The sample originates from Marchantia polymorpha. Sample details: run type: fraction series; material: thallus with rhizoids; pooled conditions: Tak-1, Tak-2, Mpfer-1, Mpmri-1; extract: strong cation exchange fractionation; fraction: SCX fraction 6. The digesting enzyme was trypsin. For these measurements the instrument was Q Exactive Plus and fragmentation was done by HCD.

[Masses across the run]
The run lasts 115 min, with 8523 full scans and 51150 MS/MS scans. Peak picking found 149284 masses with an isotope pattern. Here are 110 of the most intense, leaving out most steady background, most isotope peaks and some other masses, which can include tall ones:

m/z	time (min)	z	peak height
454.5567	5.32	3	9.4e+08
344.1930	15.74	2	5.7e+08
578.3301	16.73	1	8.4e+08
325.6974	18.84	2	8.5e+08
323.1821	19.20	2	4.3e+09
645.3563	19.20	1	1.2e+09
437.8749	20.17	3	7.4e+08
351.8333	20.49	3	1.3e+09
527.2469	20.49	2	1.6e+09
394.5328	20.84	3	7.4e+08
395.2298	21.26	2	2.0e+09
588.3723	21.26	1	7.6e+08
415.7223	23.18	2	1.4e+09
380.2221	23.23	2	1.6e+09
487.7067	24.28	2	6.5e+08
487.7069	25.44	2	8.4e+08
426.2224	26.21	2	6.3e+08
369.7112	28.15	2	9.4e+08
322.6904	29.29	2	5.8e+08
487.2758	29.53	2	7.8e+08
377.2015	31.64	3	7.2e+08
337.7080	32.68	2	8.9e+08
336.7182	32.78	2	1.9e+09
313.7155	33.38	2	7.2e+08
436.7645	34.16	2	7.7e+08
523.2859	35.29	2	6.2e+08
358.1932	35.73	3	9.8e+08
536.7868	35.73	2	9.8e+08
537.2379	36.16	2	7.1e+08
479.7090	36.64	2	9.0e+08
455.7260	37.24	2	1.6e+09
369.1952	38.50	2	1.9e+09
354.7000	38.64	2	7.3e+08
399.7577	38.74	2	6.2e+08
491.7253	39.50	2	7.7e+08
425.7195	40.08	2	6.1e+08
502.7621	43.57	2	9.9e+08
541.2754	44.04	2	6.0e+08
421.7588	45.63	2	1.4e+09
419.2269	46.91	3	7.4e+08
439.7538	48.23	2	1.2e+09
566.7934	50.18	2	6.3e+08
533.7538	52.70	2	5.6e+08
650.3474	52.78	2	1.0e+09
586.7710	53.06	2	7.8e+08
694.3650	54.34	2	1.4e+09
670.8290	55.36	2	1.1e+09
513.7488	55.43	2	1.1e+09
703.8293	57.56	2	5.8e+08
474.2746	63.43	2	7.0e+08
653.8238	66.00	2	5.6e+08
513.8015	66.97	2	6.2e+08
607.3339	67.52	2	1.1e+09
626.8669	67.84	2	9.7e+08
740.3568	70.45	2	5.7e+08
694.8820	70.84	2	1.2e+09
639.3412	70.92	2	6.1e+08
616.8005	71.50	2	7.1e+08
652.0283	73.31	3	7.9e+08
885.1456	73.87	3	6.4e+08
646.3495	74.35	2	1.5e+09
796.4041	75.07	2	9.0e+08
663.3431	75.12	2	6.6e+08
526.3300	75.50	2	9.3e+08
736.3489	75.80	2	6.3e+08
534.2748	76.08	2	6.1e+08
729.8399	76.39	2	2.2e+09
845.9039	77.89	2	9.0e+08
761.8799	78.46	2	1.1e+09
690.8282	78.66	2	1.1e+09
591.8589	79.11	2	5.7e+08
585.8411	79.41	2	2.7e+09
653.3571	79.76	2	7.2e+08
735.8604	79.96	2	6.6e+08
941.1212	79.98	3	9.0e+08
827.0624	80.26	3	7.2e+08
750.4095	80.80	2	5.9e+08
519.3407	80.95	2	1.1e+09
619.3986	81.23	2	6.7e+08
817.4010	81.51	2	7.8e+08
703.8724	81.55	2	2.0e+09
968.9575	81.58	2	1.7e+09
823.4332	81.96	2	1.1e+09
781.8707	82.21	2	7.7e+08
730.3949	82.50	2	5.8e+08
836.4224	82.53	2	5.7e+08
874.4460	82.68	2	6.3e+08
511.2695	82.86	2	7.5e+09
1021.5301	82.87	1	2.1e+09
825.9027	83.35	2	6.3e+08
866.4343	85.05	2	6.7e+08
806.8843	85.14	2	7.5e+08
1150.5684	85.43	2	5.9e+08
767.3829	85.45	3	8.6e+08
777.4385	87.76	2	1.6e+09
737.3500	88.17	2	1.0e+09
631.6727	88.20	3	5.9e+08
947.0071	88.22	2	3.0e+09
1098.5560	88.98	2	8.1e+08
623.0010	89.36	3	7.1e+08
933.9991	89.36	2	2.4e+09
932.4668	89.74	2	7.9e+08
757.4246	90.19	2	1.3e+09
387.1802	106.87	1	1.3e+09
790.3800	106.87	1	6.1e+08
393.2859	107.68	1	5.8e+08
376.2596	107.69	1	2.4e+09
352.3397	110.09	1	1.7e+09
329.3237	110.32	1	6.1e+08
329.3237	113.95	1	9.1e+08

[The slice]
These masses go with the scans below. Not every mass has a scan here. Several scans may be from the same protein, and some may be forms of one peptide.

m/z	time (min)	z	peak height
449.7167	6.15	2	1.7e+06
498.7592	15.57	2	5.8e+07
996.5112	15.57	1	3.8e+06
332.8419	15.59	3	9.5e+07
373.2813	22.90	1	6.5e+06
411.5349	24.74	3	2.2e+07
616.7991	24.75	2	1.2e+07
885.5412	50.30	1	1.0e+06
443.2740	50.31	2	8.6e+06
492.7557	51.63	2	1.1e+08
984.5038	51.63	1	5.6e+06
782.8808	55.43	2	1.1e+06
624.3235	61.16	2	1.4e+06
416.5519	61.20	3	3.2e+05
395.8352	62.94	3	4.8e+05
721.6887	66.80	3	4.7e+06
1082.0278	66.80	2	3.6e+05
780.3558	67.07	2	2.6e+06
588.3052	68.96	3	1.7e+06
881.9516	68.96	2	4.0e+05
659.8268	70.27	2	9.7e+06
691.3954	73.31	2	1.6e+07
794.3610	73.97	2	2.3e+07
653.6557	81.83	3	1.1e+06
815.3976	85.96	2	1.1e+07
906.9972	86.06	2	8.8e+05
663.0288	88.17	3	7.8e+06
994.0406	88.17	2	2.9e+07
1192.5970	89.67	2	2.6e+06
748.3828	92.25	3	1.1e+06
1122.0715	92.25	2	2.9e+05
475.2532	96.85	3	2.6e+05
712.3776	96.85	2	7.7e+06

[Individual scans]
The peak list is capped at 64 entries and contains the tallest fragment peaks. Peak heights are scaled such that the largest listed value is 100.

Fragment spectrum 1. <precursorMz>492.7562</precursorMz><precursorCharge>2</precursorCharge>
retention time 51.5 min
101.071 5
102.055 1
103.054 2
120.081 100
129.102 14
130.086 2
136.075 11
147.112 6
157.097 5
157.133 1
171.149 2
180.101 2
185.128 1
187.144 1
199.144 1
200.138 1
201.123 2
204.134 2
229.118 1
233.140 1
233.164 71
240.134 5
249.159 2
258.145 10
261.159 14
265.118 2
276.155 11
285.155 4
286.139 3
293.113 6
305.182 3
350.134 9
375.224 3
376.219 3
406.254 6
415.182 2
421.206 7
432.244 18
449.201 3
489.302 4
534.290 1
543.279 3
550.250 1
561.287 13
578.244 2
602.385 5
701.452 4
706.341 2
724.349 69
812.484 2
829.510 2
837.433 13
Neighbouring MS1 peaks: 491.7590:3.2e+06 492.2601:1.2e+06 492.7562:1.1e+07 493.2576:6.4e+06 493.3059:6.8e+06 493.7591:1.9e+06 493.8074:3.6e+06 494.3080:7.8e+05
Assignments:
mz,ion
147.112,y1 +K
276.155,y2 +E
375.224,y3 +V
432.244,y4 +G
561.287,y5 +E
724.349,y6 +Y
837.433,y7 +L
261.159,b2 +FL
129.102,y1-H2O
130.086,y1-NH3
258.145,y2-H2O
543.279,y5-H2O
706.341,y6-H2O
233.164,a2
201.123,internal VE-CO
229.118,internal VE
265.118,internal YE-CO
286.139,internal EGV
293.113,internal YE
350.134,internal YEG
415.182,internal EGVE
449.201,internal YEGV
102.055,immonium E
120.081,immonium F
136.075,immonium Y
Proposed peptide: FLYEGVEK
Reliability: near certain, 99%
From: Ribosomal protein L13 (AXG93_2834s1080, A0A176WFI2)
Probably mixed in: GVQVIIATGK, 2+, precursor 493.31. Ions: b2 157.097, y2 204.134, b3 285.155, y3 305.182, y4 376.219, y5 489.302, y6 602.385, y7 701.452, y8 829.510

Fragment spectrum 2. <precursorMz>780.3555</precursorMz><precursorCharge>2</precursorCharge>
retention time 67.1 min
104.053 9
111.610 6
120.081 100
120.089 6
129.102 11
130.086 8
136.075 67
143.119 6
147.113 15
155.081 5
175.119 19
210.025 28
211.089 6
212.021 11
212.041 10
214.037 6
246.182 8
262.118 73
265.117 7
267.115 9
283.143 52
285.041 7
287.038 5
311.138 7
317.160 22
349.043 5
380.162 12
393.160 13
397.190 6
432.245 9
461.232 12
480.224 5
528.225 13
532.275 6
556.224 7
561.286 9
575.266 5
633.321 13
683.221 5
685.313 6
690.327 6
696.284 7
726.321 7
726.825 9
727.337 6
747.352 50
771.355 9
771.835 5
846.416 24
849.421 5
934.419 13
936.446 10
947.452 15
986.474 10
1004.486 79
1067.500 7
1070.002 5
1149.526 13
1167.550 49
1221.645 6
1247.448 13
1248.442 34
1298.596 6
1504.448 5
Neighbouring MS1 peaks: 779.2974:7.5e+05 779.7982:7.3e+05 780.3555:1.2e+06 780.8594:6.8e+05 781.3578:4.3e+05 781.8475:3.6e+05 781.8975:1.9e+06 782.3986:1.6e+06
Assignments:
mz,ion
147.113,y1 +K
246.182,y2 +V
432.245,y4 +GE
561.286,y5 +E
690.327,y6 +E
747.352,y7 +G
846.416,y8 +V
947.452,y9 +T
1004.486,y10 +G
1167.550,y11 +Y
1298.596,y12 +M
262.118,b3 +GGF
393.160,b4 +M
556.224,b5 +Y
129.102,y1-H2O
130.086,y1-NH3
986.474,y10-H2O
1149.526,y11-H2O
575.266,y11-H2O(2+)
696.284,b7-H2O
528.225,a5
771.355,parent-H2O(2+)
771.835,parent-NH3(2+)
104.053,immonium M
120.081,immonium F
136.075,immonium Y
Proposed peptide: GGFMYGTVGEEGEVK
Reliability: near certain, 99%
From: MPN domain-containing protein (AXG93_1817s1060, A0A176VLR1)

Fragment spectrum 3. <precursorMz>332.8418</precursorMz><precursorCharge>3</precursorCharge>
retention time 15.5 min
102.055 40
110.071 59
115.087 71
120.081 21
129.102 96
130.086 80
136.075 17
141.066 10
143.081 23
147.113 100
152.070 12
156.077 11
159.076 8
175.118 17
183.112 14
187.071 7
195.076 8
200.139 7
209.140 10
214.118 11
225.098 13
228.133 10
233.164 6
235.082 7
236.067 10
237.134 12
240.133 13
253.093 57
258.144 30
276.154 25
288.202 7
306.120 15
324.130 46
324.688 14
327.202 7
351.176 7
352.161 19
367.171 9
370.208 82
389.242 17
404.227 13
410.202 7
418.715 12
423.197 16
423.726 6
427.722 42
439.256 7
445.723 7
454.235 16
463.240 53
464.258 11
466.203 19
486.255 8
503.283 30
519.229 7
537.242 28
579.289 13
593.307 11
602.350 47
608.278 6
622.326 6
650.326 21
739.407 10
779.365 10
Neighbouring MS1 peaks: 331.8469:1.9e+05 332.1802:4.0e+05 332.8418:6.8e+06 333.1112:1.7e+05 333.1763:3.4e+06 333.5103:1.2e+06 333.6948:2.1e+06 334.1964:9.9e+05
Assignments:
mz,ion
147.113,y1 +K
276.154,y2 +E
389.242,y3 +L
503.283,y4 +N
602.350,y5 +V
739.407,y6 +H
370.208,y6(2+)
427.722,y7(2+) +D
463.240,y8(2+) +A
143.081,b2 +AA
608.278,b6
129.102,y1-H2O
130.086,y1-NH3
258.144,y2-H2O
486.255,y4-NH3
418.715,y7-H2O(2+)
454.235,y8-H2O(2+)
115.087,a2
159.076,internal AD-CO
187.071,internal AD
200.139,internal NL-CO
209.140,internal HV-CO
214.118,internal VN
225.098,internal DH-CO
228.133,internal NL
237.134,internal HV
253.093,internal DH
324.130,internal ADH
327.202,internal VNL
351.176,internal HVN
352.161,internal DHV
423.197,internal ADHV
464.258,internal HVNL
466.203,internal DHVN
102.055,immonium E
110.071,immonium H
Proposed peptide: AADHVNLEK
Reliability: near certain, 99%
From: Ribosomal protein L13 (AXG93_2834s1080, A0A176WFI2)

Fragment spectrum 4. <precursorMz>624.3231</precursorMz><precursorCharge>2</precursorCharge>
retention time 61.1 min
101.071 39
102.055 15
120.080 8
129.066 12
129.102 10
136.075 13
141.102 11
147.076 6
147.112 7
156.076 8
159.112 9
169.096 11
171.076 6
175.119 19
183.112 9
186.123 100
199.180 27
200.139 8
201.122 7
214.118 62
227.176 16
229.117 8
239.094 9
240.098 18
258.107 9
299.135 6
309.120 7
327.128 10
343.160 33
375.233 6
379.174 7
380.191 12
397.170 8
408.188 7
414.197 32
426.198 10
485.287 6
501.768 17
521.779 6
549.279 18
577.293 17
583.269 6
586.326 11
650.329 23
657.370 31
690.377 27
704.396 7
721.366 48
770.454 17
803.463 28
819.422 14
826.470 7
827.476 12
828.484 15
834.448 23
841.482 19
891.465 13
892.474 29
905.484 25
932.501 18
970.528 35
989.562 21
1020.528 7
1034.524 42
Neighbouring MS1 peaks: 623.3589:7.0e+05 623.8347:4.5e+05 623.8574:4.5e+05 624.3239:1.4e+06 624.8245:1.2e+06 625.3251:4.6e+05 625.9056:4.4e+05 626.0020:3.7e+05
Assignments:
mz,ion
175.119,y1 +R
379.174,y3 +GM[+15.9949]
549.279,y5 +GL
650.329,y6 +T
721.366,y7 +A
834.448,y8 +I
905.484,y9 +A
1034.524,y10 +E
214.118,b2 +NV
343.160,b3 +E
414.197,b4 +A
586.326,y6-CH4SO
657.370,y7-CH4SO
770.454,y8-CH4SO
841.482,y9-CH4SO
970.528,y10-CH4SO
397.170,b4-NH3
186.123,a2
102.055,immonium E
Proposed peptide: NVEAIATGLGM[+15.9949]R
Reliability: near certain, 99%
From: MPN domain-containing protein (AXG93_1817s1060, A0A176VLR1)

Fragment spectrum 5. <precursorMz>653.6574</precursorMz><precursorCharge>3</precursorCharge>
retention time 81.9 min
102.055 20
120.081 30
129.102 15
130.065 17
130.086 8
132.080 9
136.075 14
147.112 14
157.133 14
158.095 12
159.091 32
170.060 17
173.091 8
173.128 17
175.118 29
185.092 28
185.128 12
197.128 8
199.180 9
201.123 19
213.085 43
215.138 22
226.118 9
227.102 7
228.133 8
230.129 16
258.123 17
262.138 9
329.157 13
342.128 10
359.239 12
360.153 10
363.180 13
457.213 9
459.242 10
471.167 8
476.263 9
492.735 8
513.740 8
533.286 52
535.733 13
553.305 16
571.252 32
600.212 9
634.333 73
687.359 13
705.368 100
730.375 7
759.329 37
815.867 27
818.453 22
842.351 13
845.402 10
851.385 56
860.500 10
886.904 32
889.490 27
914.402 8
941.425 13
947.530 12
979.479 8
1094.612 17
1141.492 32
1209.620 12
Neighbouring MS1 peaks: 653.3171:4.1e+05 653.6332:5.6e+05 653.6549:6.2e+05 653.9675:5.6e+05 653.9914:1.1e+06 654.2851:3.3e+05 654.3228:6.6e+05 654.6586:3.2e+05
Assignments:
mz,ion
175.118,y1 +R
363.180,y3 +GM
476.263,y4 +L
533.286,y5 +G
634.333,y6 +T
705.368,y7 +A
818.453,y8 +I
889.490,y9 +A
213.085,b2 +DP
342.128,b3 +E
471.167,b4 +E
600.212,b5 +E
842.351,b7 +KN
941.425,b8 +V
535.733,b9(2+) +E
1141.492,b10 +A
571.252,b10(2+)
687.359,y7-H2O
185.092,a2
157.133,internal AI-CO
173.091,internal AT
185.128,internal AI
227.102,internal PE
228.133,internal GLG
102.055,immonium E
Proposed peptide: DPEEEKNVEAIATGLGMR
Reliability: near certain, 99%
From: MPN domain-containing protein (AXG93_1817s1060, A0A176VLR1)

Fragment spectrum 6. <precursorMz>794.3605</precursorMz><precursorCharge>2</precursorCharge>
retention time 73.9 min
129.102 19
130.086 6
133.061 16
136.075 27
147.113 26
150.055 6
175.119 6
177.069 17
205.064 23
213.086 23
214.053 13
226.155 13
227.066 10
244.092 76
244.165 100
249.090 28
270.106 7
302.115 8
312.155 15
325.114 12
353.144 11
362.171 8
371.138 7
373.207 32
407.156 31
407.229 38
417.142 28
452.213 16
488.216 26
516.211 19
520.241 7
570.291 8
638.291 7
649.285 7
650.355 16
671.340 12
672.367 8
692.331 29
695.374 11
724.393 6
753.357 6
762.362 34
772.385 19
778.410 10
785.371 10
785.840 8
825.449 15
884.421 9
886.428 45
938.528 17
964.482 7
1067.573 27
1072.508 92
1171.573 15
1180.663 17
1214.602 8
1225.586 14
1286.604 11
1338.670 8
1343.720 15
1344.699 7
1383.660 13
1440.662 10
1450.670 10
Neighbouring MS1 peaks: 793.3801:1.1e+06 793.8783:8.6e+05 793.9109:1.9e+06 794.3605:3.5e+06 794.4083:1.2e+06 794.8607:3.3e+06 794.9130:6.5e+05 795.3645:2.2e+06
Assignments:
mz,ion
147.113,y1 +K
244.165,y2 +P
407.229,y3 +Y
570.291,y4 +Y
671.340,y5 +T
772.385,y6 +T
886.428,y7 +N
1072.508,y8 +W
1171.573,y9 +V
1286.604,y10 +D
1383.660,y11 +P
692.331,y11(2+)
205.064,b2 +M[+15.9949]G
302.115,b3 +P
417.142,b4 +D
516.211,b5 +V
129.102,y1-H2O
130.086,y1-NH3
226.155,y2-H2O
353.144,b4-CH4SO
452.213,b5-CH4SO
638.291,b6-CH4SO
177.069,a2
488.216,a5
762.362,parent-CH4SO(2+)
785.840,parent-NH3(2+)
213.086,internal PD
270.106,internal GPD
312.155,internal PDV
136.075,immonium Y
Proposed peptide: M[+15.9949]GPDVWNTTYYPK
Reliability: near certain, 99%
From: Ribosomal protein L13 (AXG93_2834s1080, A0A176WFI2)

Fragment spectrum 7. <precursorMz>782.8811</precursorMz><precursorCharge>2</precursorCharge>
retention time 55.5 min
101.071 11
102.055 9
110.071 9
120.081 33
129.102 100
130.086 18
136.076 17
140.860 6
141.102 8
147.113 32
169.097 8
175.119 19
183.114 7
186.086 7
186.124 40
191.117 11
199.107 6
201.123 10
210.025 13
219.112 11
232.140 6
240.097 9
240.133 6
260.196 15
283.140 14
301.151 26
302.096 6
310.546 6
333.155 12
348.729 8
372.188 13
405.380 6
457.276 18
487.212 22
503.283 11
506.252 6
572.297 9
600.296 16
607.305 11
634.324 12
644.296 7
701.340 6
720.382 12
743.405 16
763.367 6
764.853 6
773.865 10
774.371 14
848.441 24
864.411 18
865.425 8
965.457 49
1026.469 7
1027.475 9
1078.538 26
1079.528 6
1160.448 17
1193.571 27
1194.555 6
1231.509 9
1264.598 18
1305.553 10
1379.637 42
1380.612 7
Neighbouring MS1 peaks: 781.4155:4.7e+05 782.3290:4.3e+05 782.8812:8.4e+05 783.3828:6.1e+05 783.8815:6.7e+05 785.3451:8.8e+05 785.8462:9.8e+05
Assignments:
mz,ion
147.113,y1 +K
260.196,y2 +I
503.283,y4 +NE
634.324,y5 +M
763.367,y6 +E
864.411,y7 +T
965.457,y8 +T
1078.538,y9 +I
1193.571,y10 +D
1264.598,y11 +A
1379.637,y12 +D
186.124,b2 +GK
301.151,b3 +D
372.188,b4 +A
487.212,b5 +D
600.296,b6 +I
701.340,b7 +T
1305.553,b12
129.102,y1-H2O
130.086,y1-NH3
169.097,b2-NH3
283.140,b3-H2O
773.865,parent-H2O(2+)
774.371,parent-NH3(2+)
302.096,internal DAD
102.055,immonium E
Proposed peptide: GKDADITTEMNEIK
Reliability: near certain, 99%
From: Major facilitator superfamily (MFS) profile domain-containing protein (AXG93_1913s1490, A0A176WIV9)

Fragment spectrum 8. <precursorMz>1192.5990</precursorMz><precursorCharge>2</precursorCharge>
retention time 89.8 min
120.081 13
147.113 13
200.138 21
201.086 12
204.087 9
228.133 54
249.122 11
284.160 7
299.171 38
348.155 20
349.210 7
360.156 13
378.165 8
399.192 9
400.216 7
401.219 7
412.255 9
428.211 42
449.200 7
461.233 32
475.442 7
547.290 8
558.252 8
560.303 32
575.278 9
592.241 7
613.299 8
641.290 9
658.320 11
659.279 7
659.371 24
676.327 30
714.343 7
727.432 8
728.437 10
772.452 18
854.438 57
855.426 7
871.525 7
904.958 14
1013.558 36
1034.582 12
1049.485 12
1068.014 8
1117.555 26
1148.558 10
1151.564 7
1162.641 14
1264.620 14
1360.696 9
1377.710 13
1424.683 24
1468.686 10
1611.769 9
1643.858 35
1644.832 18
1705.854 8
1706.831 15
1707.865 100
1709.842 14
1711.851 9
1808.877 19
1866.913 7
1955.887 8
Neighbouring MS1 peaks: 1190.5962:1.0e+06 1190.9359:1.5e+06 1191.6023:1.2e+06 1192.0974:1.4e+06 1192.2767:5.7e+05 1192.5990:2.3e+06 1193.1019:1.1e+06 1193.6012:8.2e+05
Assignments:
mz,ion
147.113,y1 +K
461.233,y4 +NAE
560.303,y5 +V
659.371,y6 +V
772.452,y7 +I
871.525,y8 +V
1034.582,y9 +Y
1162.641,y11 +GA
1424.683,y13 +DM[+15.9949]
1707.865,y16 +PSV
854.438,y16(2+)
1808.877,y17 +T
904.958,y17(2+)
228.133,b2 +NL
299.171,b3 +A
428.211,b4 +E
575.278,b5 +F
676.327,b6 +T
1643.858,y16-CH4SO
558.252,b5-NH3
658.320,b6-H2O
200.138,a2
400.216,a4
201.086,internal AE
249.122,internal FT
284.160,internal PSV
348.155,internal AEF
360.156,internal EFT-H2O
378.165,internal EFT
449.200,internal AEFT
120.081,immonium F
Proposed peptide: NLAEFTPSVDM[+15.9949]GAYVIVVNAEK with an M+1 precursor
Reliability: near certain, 99%
From: Ribosomal protein L13 (AXG93_2834s1080, A0A176WFI2)

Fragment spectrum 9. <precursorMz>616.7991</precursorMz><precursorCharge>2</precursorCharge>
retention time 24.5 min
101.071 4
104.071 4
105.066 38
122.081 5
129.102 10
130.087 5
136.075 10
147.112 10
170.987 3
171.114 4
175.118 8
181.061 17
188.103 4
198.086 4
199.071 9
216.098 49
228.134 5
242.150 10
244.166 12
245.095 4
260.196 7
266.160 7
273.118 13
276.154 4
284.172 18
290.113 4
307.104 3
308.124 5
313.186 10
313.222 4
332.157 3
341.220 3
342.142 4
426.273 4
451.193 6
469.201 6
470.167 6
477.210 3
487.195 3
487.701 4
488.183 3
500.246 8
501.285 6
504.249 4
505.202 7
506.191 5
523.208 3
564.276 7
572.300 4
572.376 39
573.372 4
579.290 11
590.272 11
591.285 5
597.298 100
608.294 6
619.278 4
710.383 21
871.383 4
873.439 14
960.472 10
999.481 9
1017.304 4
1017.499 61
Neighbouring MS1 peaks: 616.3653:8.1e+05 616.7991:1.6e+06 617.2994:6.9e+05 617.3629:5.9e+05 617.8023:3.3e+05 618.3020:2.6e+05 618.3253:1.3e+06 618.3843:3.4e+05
Assignments:
mz,ion
147.112,y1 +K
284.172,y2 +H
500.246,y4 +SE
597.298,y5 +P
710.383,y6 +I
873.439,y7 +Y
960.472,y8 +S
1017.499,y9 +G
216.098,b2 +SQ
273.118,b3 +G
129.102,y1-H2O
130.087,y1-NH3
266.160,y2-H2O
579.290,y5-H2O
999.481,y9-H2O
564.276,y10-H2O(2+)
198.086,b2-H2O
199.071,b2-NH3
342.142,b4-H2O
505.202,b5-H2O
506.191,b5-NH3
619.278,b6-NH3
188.103,a2
290.113,internal GSY-H2O
308.124,internal GSY
451.193,internal PSEH
101.071,immonium Q
136.075,immonium Y
Proposed peptide: SQGSYIPSEHK
Reliability: near certain, 99%
From: Ribosomal protein L13 (AXG93_2834s1080, A0A176WFI2)

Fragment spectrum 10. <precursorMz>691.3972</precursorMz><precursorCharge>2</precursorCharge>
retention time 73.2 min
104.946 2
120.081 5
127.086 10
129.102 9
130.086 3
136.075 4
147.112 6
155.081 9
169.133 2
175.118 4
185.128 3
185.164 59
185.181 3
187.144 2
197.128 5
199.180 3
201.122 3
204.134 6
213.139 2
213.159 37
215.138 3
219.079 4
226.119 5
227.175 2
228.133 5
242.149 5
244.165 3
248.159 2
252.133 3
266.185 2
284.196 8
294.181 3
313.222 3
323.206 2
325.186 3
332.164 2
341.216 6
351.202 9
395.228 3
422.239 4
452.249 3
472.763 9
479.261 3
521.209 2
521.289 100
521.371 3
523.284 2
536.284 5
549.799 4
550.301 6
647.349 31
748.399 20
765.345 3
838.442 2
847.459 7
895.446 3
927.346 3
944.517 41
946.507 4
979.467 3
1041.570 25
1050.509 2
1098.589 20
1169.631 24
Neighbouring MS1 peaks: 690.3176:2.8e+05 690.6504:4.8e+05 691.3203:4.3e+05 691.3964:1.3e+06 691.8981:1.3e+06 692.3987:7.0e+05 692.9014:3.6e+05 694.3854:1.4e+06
Assignments:
mz,ion
147.112,y1 +K
204.134,y2 +G
351.202,y3 +F
422.239,y4 +A
479.261,y5 +G
550.301,y6 +A
647.349,y7 +P
748.399,y8 +T
847.459,y9 +V
944.517,y10 +P
472.763,y10(2+)
1041.570,y11 +P
521.289,y11(2+)
1098.589,y12 +G
549.799,y12(2+)
1169.631,y13 +A
213.159,b2 +VI
284.196,b3 +A
341.216,b4 +G
129.102,y1-H2O
130.086,y1-NH3
266.185,b3-H2O
323.206,b4-H2O
185.164,a2
313.222,a4
127.086,internal GP-CO
155.081,internal GP
169.133,internal PV-CO
185.128,internal IA
197.128,internal PV
201.122,internal VT
226.119,internal AGP
242.149,internal IAG
252.133,internal GPP
294.181,internal PPV
395.228,internal PPVT
523.284,internal PVTPAG
120.081,immonium F
Proposed peptide: VIAGPPVTPAGAFGK
Reliability: near certain, 99%
From: MPN domain-containing protein (AXG93_1817s1060, A0A176VLR1)

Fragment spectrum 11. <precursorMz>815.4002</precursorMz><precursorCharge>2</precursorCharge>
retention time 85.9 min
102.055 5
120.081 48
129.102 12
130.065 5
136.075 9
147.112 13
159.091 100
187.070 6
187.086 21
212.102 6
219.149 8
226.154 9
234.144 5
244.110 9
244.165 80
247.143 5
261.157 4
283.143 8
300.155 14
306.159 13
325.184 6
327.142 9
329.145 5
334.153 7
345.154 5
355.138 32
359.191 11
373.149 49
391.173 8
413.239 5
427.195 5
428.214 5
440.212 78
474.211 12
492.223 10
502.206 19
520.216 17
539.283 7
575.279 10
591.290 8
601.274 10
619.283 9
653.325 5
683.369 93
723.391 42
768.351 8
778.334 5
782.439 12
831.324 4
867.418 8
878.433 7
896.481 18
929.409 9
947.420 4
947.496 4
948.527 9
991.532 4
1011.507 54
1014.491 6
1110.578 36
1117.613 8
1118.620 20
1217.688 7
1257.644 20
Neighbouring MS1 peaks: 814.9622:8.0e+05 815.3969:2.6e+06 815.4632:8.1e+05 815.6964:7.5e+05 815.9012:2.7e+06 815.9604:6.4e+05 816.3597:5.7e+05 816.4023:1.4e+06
Assignments:
mz,ion
147.112,y1 +K
244.165,y2 +P
359.191,y3 +D
683.369,y6 +PNL
782.439,y7 +V
896.481,y8 +N
1011.507,y9 +D
1110.578,y10 +V
1257.644,y11 +F
187.070,b2 +EG
373.149,b3 +W
520.216,b4 +F
619.283,b5 +V
947.420,b8 +DNV
129.102,y1-H2O
226.154,y2-H2O
355.138,b3-H2O
502.206,b4-H2O
601.274,b5-H2O
831.324,b7-NH3
929.409,b8-H2O
102.055,a1
345.154,a3
492.223,a4
591.290,a5
212.102,internal PN
219.149,internal FV-CO
247.143,internal FV
306.159,internal WF-CO
325.184,internal PNL
329.145,internal VDN
334.153,internal WF
391.173,internal GWF
428.214,internal VDNV
440.212,internal PNLD
120.081,immonium F
159.091,immonium W
Proposed peptide: EGWFVDNVPNLDPK
Reliability: near certain, 99%
From: MPN domain-containing protein (AXG93_1817s1060, A0A176VLR1)

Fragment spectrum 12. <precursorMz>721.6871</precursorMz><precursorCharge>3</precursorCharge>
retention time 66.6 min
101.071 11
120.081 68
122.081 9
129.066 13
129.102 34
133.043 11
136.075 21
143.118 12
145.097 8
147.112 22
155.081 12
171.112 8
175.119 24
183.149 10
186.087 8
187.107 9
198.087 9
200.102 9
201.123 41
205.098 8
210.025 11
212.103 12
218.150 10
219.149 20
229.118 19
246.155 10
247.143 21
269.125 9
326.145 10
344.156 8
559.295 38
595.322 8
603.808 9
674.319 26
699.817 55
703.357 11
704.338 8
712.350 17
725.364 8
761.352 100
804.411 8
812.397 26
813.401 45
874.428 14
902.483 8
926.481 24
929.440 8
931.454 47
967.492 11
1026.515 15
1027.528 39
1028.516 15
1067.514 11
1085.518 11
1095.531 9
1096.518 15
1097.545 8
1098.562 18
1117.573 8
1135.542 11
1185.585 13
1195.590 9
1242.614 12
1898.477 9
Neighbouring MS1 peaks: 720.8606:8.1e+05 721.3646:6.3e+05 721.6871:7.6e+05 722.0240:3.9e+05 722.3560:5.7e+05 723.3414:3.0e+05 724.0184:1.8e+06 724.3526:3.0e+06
Assignments:
mz,ion
175.119,y1 +R
246.155,y2 +A
559.295,y5 +GQQ
674.319,y6 +N[+0.9840]
761.352,y7 +S
874.428,y8 +I
931.454,y9 +G
1135.542,y11 +GF
229.118,b2 +EV
929.440,b8
1028.516,b9 +V
1085.518,b10 +G
1067.514,b10-H2O
201.123,a2
101.071,immonium Q
120.081,immonium F
133.043,immonium C(cam)
Proposed peptide: EVTDKPVC[+57.0215]VGFGISN[+0.9840]GQQAR
Reliability: near certain, 99%
From: Uncharacterized protein (AXG93_2584s1590, A0A176VJG6)

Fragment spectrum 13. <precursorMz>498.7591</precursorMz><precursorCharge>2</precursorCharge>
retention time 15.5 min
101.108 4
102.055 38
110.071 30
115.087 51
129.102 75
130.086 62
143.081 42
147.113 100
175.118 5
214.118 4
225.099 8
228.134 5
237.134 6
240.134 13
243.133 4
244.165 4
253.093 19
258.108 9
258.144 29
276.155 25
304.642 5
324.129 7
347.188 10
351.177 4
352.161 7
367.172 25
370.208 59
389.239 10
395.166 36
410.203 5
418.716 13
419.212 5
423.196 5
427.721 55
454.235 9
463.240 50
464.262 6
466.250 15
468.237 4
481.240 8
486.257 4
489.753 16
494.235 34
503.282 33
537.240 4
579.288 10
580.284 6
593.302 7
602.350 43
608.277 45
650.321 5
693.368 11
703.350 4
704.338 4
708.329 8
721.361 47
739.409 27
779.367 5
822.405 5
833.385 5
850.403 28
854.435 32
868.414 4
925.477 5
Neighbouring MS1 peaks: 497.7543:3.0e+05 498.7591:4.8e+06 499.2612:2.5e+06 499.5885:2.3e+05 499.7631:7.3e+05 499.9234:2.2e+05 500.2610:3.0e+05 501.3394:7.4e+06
Same neutral mass as scan 3, at another charge and at about the same time. The peaks in common include that scan's y2, y3, y4, y5, y6, y6(2+), y7(2+) and y8(2+).
Assignments:
mz,ion
147.113,y1 +K
276.155,y2 +E
389.239,y3 +L
503.282,y4 +N
602.350,y5 +V
739.409,y6 +H
370.208,y6(2+)
854.435,y7 +D
427.721,y7(2+)
925.477,y8 +A
463.240,y8(2+)
143.081,b2 +AA
258.108,b3 +D
395.166,b4 +H
494.235,b5 +V
608.277,b6 +N
304.642,b6(2+)
721.361,b7 +L
850.403,b8 +E
129.102,y1-H2O
130.086,y1-NH3
258.144,y2-H2O
486.257,y4-NH3
418.716,y7-H2O(2+)
419.212,y7-NH3(2+)
454.235,y8-H2O(2+)
703.350,b7-H2O
704.338,b7-NH3
833.385,b8-NH3
115.087,a2
367.172,a4
580.284,a6
693.368,a7
822.405,a8
489.753,parent-H2O(2+)
214.118,internal VN
225.099,internal DH-CO
228.134,internal NL
237.134,internal HV
243.133,internal LE
253.093,internal DH
324.129,internal ADH
351.177,internal HVN
352.161,internal DHV
423.196,internal ADHV
464.262,internal HVNL
101.108,immonium K
102.055,immonium E
110.071,immonium H
Proposed peptide: AADHVNLEK
Reliability: near certain, 99%
From: Ribosomal protein L13 (AXG93_2834s1080, A0A176WFI2)

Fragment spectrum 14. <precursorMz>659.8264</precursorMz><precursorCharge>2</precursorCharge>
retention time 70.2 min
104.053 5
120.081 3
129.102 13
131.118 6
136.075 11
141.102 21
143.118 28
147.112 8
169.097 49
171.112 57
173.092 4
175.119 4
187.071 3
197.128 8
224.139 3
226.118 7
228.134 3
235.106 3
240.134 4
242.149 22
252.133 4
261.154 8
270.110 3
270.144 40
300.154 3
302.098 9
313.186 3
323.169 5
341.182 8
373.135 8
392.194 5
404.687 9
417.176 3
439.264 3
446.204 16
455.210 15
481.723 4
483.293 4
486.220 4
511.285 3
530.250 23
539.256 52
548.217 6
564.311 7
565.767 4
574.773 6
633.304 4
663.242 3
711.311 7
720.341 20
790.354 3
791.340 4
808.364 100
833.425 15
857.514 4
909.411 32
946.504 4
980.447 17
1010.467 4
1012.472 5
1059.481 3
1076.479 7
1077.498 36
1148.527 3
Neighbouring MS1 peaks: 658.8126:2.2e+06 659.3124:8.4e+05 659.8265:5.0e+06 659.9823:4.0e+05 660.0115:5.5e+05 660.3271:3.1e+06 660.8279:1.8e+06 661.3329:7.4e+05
Assignments:
mz,ion
147.112,y1 +K
261.154,y2 +N
392.194,y3 +M
711.311,y6 +GDF
808.364,y7 +P
404.687,y7(2+)
909.411,y8 +T
455.210,y8(2+)
980.447,y9 +A
1077.498,y10 +P
1148.527,y11 +A
574.773,y11(2+)
171.112,b2 +GL
242.149,b3 +A
511.285,b6 +PAT
129.102,y1-H2O
790.354,y7-H2O
791.340,y7-NH3
446.204,y8-H2O(2+)
481.723,y9-H2O(2+)
1059.481,y10-H2O
530.250,y10-H2O(2+)
565.767,y11-H2O(2+)
224.139,b3-H2O
143.118,a2
483.293,a6
141.102,internal AP-CO
169.097,internal AP
173.092,internal AT
240.134,internal APA
252.133,internal PAT-H2O
270.144,internal PAT
341.182,internal APAT
417.176,internal PGDF
548.217,internal PGDFM
104.053,immonium M
120.081,immonium F
Proposed peptide: GLAPATPGDFMNK
Reliability: near certain, 99%
From: Peptidase S8/S53 domain-containing protein (AXG93_2891s1550, A0A176WLU4)

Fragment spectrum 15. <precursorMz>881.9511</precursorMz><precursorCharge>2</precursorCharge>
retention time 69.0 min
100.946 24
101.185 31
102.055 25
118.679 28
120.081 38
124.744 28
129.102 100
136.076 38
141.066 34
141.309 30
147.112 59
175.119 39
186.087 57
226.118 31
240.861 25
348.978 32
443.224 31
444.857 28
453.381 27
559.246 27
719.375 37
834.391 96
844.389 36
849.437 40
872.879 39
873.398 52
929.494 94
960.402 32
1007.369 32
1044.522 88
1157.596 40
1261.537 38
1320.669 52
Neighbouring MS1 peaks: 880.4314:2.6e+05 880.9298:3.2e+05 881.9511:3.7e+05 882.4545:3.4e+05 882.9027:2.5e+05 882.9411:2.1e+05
Assignments:
mz,ion
175.119,y1 +R
929.494,y9
1044.522,y10 +N[+0.9840]
1157.596,y11 +L
1320.669,y12 +Y
443.224,b5
719.375,b7 +YL
834.391,b8 +N[+0.9840]
873.398,b9-H2O
102.055,immonium E
136.076,immonium Y
Proposed peptide: KGEGAYLN[+0.9840]GESISALPR
Reliability: very likely, 90%
From: Inositol-1-monophosphatase (AXG93_960s1130, A0A176VF29)

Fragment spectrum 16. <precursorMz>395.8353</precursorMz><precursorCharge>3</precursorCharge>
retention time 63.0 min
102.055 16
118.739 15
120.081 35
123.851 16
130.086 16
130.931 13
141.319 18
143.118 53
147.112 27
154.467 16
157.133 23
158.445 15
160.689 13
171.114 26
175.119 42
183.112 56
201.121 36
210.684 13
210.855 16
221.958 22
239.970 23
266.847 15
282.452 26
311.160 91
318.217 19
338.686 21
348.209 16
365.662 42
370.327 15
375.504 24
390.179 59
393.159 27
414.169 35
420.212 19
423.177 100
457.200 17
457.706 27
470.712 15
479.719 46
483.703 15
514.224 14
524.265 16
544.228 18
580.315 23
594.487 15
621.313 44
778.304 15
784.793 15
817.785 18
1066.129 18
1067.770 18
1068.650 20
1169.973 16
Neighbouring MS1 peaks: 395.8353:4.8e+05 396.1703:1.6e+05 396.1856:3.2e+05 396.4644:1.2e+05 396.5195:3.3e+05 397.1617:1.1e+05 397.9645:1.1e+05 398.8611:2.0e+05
Assignments: -
Proposed peptide: unassigned

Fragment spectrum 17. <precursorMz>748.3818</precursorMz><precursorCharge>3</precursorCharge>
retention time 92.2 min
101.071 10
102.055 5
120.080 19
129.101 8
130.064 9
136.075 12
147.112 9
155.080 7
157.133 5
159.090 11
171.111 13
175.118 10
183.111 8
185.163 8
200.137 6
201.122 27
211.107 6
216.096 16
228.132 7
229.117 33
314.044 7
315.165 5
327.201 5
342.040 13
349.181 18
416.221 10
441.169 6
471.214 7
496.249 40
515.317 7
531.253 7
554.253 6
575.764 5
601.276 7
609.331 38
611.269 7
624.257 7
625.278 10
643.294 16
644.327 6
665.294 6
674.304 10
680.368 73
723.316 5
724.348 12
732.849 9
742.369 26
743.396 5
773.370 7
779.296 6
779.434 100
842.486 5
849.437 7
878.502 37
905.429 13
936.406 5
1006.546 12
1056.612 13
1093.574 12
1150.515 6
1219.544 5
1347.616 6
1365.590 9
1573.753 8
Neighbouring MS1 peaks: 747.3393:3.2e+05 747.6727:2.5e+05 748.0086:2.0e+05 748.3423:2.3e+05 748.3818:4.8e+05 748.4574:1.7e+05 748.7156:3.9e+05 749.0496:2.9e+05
Assignments:
mz,ion
175.118,y1 +R
349.181,y3 +SS
496.249,y4 +F
609.331,y5 +L
680.368,y6 +A
779.434,y7 +V
878.502,y8 +V
171.111,b2 +IG
471.214,b5 +N[+0.9840]GQ
643.294,b7 +TA
742.369,b8 +V
905.429,b9 +Y
554.253,b6-H2O
1219.544,b13-H2O
1347.616,b14-H2O
200.137,internal QV-CO
216.096,internal SQ
228.132,internal QV
315.165,internal SQV
327.201,internal QVV
101.071,immonium Q
120.080,immonium F
136.075,immonium Y
Proposed peptide: IGN[+0.9840]GQTAVYSGTSQVVALFSSR
Reliability: very likely, 90%
Other contenders: IGNGQ[+0.9840]TAVYSGTSQVVALFSSR - long shot, 5%
From: Peptidase S8/S53 domain-containing protein (AXG93_2891s1550, A0A176WLU4)

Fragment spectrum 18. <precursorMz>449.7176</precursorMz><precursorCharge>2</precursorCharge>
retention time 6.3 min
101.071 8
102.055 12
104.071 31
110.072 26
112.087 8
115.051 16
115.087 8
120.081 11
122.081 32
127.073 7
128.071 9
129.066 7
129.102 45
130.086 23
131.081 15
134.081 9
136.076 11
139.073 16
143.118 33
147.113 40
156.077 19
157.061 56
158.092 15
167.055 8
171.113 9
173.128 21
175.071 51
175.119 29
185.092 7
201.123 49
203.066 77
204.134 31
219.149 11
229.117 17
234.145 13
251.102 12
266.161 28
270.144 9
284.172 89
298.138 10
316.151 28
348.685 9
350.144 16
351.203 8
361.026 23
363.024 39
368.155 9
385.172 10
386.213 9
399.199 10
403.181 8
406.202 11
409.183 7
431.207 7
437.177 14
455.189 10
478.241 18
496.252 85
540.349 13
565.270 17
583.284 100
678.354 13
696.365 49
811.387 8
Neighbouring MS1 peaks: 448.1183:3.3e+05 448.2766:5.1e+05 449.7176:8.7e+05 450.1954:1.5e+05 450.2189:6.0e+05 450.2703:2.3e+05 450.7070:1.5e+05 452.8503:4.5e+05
Assignments:
mz,ion
147.113,y1 +K
284.172,y2 +H
399.199,y3 +D
496.252,y4 +P
583.284,y5 +S
696.365,y6 +L
348.685,y6(2+)
811.387,y7 +D
406.202,y7(2+)
203.066,b2 +SD
316.151,b3 +L
403.181,b4 +S
129.102,y1-H2O
130.086,y1-NH3
266.161,y2-H2O
478.241,y4-H2O
565.270,y5-H2O
678.354,y6-H2O
298.138,b3-H2O
385.172,b4-H2O
175.071,a2
173.128,internal LS-CO
185.092,internal SP
201.123,internal LS
229.117,internal DL
350.144,internal PDH
437.177,internal SPDH
110.072,immonium H
Proposed peptide: SDLSPDHK
Reliability: near certain, 99%
From: Uncharacterized protein (AXG93_3986s1180, A0A176VRV0)

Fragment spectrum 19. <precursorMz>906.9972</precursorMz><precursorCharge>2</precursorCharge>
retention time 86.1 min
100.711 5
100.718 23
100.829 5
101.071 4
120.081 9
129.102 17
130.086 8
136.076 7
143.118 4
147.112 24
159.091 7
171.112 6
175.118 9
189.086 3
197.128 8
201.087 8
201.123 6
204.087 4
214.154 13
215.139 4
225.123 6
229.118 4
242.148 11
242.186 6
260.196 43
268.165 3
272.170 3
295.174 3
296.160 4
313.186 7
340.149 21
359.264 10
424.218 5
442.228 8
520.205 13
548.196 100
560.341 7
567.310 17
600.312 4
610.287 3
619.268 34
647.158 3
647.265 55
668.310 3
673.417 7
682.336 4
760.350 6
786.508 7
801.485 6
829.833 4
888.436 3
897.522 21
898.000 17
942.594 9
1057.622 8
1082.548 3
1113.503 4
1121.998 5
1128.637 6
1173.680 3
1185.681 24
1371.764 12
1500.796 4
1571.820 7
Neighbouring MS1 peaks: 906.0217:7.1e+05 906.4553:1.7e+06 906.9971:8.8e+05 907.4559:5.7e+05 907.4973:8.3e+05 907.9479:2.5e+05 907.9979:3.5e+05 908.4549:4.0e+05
Assignments:
mz,ion
147.112,y1 +K
560.341,y6
673.417,y7 +I
786.508,y8 +I
942.594,y10 +GV
1057.622,y11 +D
1185.681,y13 +GA
1371.764,y14 +W
1500.796,y15 +E
1571.820,y16 +A
242.148,b2 +QI
313.186,b3 +A
442.228,b4 +E
129.102,y1-H2O
130.086,y1-NH3
225.123,b2-NH3
295.174,b3-H2O
296.160,b3-NH3
424.218,b4-H2O
610.287,b5-H2O
668.310,b6-NH3
101.071,a1
214.154,a2
898.000,parent-H2O(2+)
159.091,immonium W
Proposed peptide: QIAEWGADGVIIGSAVVK
Reliability: near certain, 99%
From: Uncharacterized protein (AXG93_2584s1590, A0A176VJG6)

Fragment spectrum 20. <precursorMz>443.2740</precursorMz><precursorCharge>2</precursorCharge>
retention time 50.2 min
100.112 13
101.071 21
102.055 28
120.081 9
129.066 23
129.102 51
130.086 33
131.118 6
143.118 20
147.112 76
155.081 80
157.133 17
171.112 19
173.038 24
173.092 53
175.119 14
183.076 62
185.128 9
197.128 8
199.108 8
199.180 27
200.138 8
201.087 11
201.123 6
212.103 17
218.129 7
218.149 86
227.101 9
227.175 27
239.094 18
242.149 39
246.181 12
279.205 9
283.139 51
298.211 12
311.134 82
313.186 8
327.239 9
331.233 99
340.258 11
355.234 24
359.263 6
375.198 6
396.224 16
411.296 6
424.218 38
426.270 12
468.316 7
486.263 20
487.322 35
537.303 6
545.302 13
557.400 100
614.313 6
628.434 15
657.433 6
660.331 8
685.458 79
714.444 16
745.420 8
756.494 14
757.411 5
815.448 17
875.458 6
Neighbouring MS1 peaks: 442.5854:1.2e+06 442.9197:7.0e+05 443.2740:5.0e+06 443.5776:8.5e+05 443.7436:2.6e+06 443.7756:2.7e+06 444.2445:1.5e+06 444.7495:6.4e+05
Assignments:
mz,ion
147.112,y1 +K
218.149,y2 +A
331.233,y3 +L
557.400,y5 +LI
279.205,y5(2+)
628.434,y6 +A
685.458,y7 +G
756.494,y8 +A
201.087,b2 +EA
129.102,y1-H2O
130.086,y1-NH3
200.138,y2-H2O
201.123,y2-NH3
183.076,b2-H2O
311.134,b4-H2O
424.218,b5-H2O
537.303,b6-H2O
102.055,a1
173.092,a2
101.071,internal AG-CO
129.066,internal AG
157.133,internal AL-CO
185.128,internal AL
199.180,internal LI-CO
227.175,internal LI
242.149,internal GAL
298.211,internal ALI
313.186,internal AGAL
340.258,internal LIL
355.234,internal GALI
411.296,internal ALIL
Proposed peptide: EAGALILAK
Reliability: near certain, 99%
From: Inositol-1-monophosphatase (AXG93_960s1130, A0A176VF29)

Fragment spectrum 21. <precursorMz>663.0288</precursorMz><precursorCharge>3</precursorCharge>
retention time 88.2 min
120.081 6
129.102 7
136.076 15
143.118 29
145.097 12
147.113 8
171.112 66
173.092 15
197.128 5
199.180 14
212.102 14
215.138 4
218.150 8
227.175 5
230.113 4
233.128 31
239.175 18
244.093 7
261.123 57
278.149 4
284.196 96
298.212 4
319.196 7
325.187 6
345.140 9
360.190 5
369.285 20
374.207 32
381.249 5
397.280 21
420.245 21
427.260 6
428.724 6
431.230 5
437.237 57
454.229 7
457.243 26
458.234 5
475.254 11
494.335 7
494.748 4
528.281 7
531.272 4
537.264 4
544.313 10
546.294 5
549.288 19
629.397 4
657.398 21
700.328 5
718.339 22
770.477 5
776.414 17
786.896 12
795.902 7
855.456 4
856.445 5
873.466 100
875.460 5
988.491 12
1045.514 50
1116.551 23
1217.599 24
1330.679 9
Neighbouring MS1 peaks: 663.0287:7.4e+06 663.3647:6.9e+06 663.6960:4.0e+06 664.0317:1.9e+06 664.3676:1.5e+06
Assignments:
mz,ion
147.113,y1 +K
218.150,y2 +A
319.196,y3 +T
420.245,y4 +T
549.288,y5 +E
776.414,y7 +NL
873.466,y8 +P
437.237,y8(2+)
988.491,y9 +D
494.748,y9(2+)
1045.514,y10 +G
1116.551,y11 +A
1217.599,y12 +T
1330.679,y13 +L
795.902,y15(2+) +PY
171.112,b2 +VA
284.196,b3 +L
397.280,b4 +I
494.335,b5 +P
657.398,b6 +Y
770.477,b7 +L
129.102,y1-H2O
531.272,y5-H2O
855.456,y8-H2O
856.445,y8-NH3
428.724,y8-NH3(2+)
786.896,y15-H2O(2+)
143.118,a2
369.285,a4
629.397,a6
145.097,internal TA-CO
173.092,internal TA
197.128,internal LT-H2O
199.180,internal LI-CO
212.102,internal PN
215.138,internal LT
227.175,internal LI
230.113,internal TAG
233.128,internal PY-CO
244.093,internal AGD
261.123,internal PY
298.212,internal ALI
325.187,internal PNL
345.140,internal TAGD
374.207,internal IPY
454.229,internal PNLE
475.254,internal PYLT
546.294,internal PYLTA
136.076,immonium Y
Proposed peptide: VALIPYLTAGDPNLETTAK
Reliability: near certain, 99%
From: Uncharacterized protein (AXG93_2584s1590, A0A176VJG6)

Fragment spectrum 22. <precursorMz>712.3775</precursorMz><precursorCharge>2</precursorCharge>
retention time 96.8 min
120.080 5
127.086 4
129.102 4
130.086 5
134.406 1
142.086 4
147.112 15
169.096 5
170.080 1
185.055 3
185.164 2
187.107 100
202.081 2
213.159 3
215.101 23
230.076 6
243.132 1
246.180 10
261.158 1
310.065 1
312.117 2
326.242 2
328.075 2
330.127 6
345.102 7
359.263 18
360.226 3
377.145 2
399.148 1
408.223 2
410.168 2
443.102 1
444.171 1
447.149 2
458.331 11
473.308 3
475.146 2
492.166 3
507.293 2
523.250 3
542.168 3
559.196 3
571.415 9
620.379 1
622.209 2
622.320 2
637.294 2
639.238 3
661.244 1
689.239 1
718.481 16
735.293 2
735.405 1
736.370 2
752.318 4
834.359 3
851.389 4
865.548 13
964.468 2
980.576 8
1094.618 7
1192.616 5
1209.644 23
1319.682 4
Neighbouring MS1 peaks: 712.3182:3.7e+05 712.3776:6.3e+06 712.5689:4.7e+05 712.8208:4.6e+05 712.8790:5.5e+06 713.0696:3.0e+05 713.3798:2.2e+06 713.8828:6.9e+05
Assignments:
mz,ion
147.112,y1 +K
246.180,y2 +V
359.263,y3 +L
458.331,y4 +V
571.415,y5 +L
718.481,y6 +F
865.548,y7 +F
980.576,y8 +D
1094.618,y9 +N
1209.644,y10 +D
215.101,b2 +DV
330.127,b3 +D
444.171,b4 +N
559.196,b5 +D
129.102,y1-H2O
130.086,y1-NH3
1192.616,y10-NH3
312.117,b3-H2O
542.168,b5-NH3
689.239,b6-NH3
187.107,a2
185.164,internal LV-CO
202.081,internal DN-CO
213.159,internal LV
230.076,internal DN
261.158,internal FL
326.242,internal LVL
345.102,internal DND
360.226,internal FLV
377.145,internal NDF
408.223,internal FFL
410.168,internal DFF
473.308,internal FLVL
492.166,internal DNDF
507.293,internal FFLV
523.250,internal DFFL
120.080,immonium F
Proposed peptide: DVDNDFFLVLVK
Reliability: near certain, 99%
From: MPN domain-containing protein (AXG93_1817s1060, A0A176VLR1)

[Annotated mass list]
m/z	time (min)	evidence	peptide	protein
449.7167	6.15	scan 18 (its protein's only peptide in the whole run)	SDLSPDHK	Uncharacterized protein (A0A176VRV0) (rests on one peptide)
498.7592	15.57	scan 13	AADHVNLEK	Ribosomal protein L13 (A0A176WFI2)
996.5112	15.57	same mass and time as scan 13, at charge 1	AADHVNLEK	Ribosomal protein L13 (A0A176WFI2)
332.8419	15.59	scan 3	AADHVNLEK	Ribosomal protein L13 (A0A176WFI2)
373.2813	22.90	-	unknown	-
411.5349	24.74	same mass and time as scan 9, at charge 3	SQGSYIPSEHK	Ribosomal protein L13 (A0A176WFI2)
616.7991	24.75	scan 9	SQGSYIPSEHK	Ribosomal protein L13 (A0A176WFI2)
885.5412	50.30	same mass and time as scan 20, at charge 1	EAGALILAK	Inositol-1-monophosphatase (A0A176VF29)
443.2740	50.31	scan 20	EAGALILAK	Inositol-1-monophosphatase (A0A176VF29)
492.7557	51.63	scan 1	FLYEGVEK	Ribosomal protein L13 (A0A176WFI2)
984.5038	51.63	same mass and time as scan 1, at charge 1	FLYEGVEK	Ribosomal protein L13 (A0A176WFI2)
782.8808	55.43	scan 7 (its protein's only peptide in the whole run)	GKDADITTEMNEIK	Major facilitator superfamily (MFS) profile domain-containing protein (A0A176WIV9) (rests on one peptide)
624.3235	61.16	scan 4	NVEAIATGLGM[+15.9949]R	MPN domain-containing protein (A0A176VLR1)
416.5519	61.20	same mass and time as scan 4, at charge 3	NVEAIATGLGM[+15.9949]R	MPN domain-containing protein (A0A176VLR1)
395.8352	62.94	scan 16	unknown	-
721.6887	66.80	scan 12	EVTDKPVC[+57.0215]VGFGISN[+0.9840]GQQAR	Uncharacterized protein (A0A176VJG6)
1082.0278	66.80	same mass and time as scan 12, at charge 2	EVTDKPVC[+57.0215]VGFGISN[+0.9840]GQQAR	Uncharacterized protein (A0A176VJG6)
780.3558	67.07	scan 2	GGFMYGTVGEEGEVK	MPN domain-containing protein (A0A176VLR1)
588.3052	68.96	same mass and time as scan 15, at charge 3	KGEGAYLN[+0.9840]GESISALPR	Inositol-1-monophosphatase (A0A176VF29)
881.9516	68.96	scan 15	KGEGAYLN[+0.9840]GESISALPR	Inositol-1-monophosphatase (A0A176VF29)
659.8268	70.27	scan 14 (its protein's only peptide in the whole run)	GLAPATPGDFMNK	Peptidase S8/S53 domain-containing protein (A0A176WLU4) (rests on one peptide)
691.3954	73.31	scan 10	VIAGPPVTPAGAFGK	MPN domain-containing protein (A0A176VLR1)
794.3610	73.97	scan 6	M[+15.9949]GPDVWNTTYYPK	Ribosomal protein L13 (A0A176WFI2)
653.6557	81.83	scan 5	DPEEEKNVEAIATGLGMR	MPN domain-containing protein (A0A176VLR1)
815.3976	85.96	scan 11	EGWFVDNVPNLDPK	MPN domain-containing protein (A0A176VLR1)
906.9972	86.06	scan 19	QIAEWGADGVIIGSAVVK	Uncharacterized protein (A0A176VJG6)
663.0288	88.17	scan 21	VALIPYLTAGDPNLETTAK	Uncharacterized protein (A0A176VJG6)
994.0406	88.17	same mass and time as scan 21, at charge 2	VALIPYLTAGDPNLETTAK	Uncharacterized protein (A0A176VJG6)
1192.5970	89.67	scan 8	NLAEFTPSVDM[+15.9949]GAYVIVVNAEK with an M+1 precursor	Ribosomal protein L13 (A0A176WFI2)
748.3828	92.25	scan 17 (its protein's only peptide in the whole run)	IGN[+0.9840]GQTAVYSGTSQVVALFSSR (site uncertain)	Peptidase S8/S53 domain-containing protein (A0A176WLU4) (rests on one peptide)
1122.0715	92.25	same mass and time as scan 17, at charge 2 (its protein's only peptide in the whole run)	IGN[+0.9840]GQTAVYSGTSQVVALFSSR (site uncertain)	Peptidase S8/S53 domain-containing protein (A0A176WLU4) (rests on one peptide)
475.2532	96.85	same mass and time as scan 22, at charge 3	DVDNDFFLVLVK	MPN domain-containing protein (A0A176VLR1)
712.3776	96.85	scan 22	DVDNDFFLVLVK	MPN domain-containing protein (A0A176VLR1)

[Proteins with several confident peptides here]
- Scans 1, 3, 6, 8, 9 and 13: 5 peptides of Ribosomal protein L13 (AXG93_2834s1080, A0A176WFI2). These scans cover residues 46-86 and 113-134 of its 235 residues.
- Scans 2, 4, 5, 10, 11 and 22: 6 peptides of MPN domain-containing protein (AXG93_1817s1060, A0A176VLR1). These scans cover residues 90-104, 154-168, 189-206, 279-292 and 309-320 of its 409 residues.
- Scans 12, 19 and 21: 3 peptides of Uncharacterized protein (AXG93_2584s1590, A0A176VJG6). These scans cover residues 107-125 and 291-328 of its 359 residues.
- Scans 14 and 17: 2 peptides of Peptidase S8/S53 domain-containing protein (AXG93_2891s1550, A0A176WLU4). These scans cover residues 429-441 and 567-588 of its 863 residues.
- Scans 15 and 20: 2 peptides of Inositol-1-monophosphatase (AXG93_960s1130, A0A176VF29). These scans cover residues 63-71 and 185-201 of its 315 residues.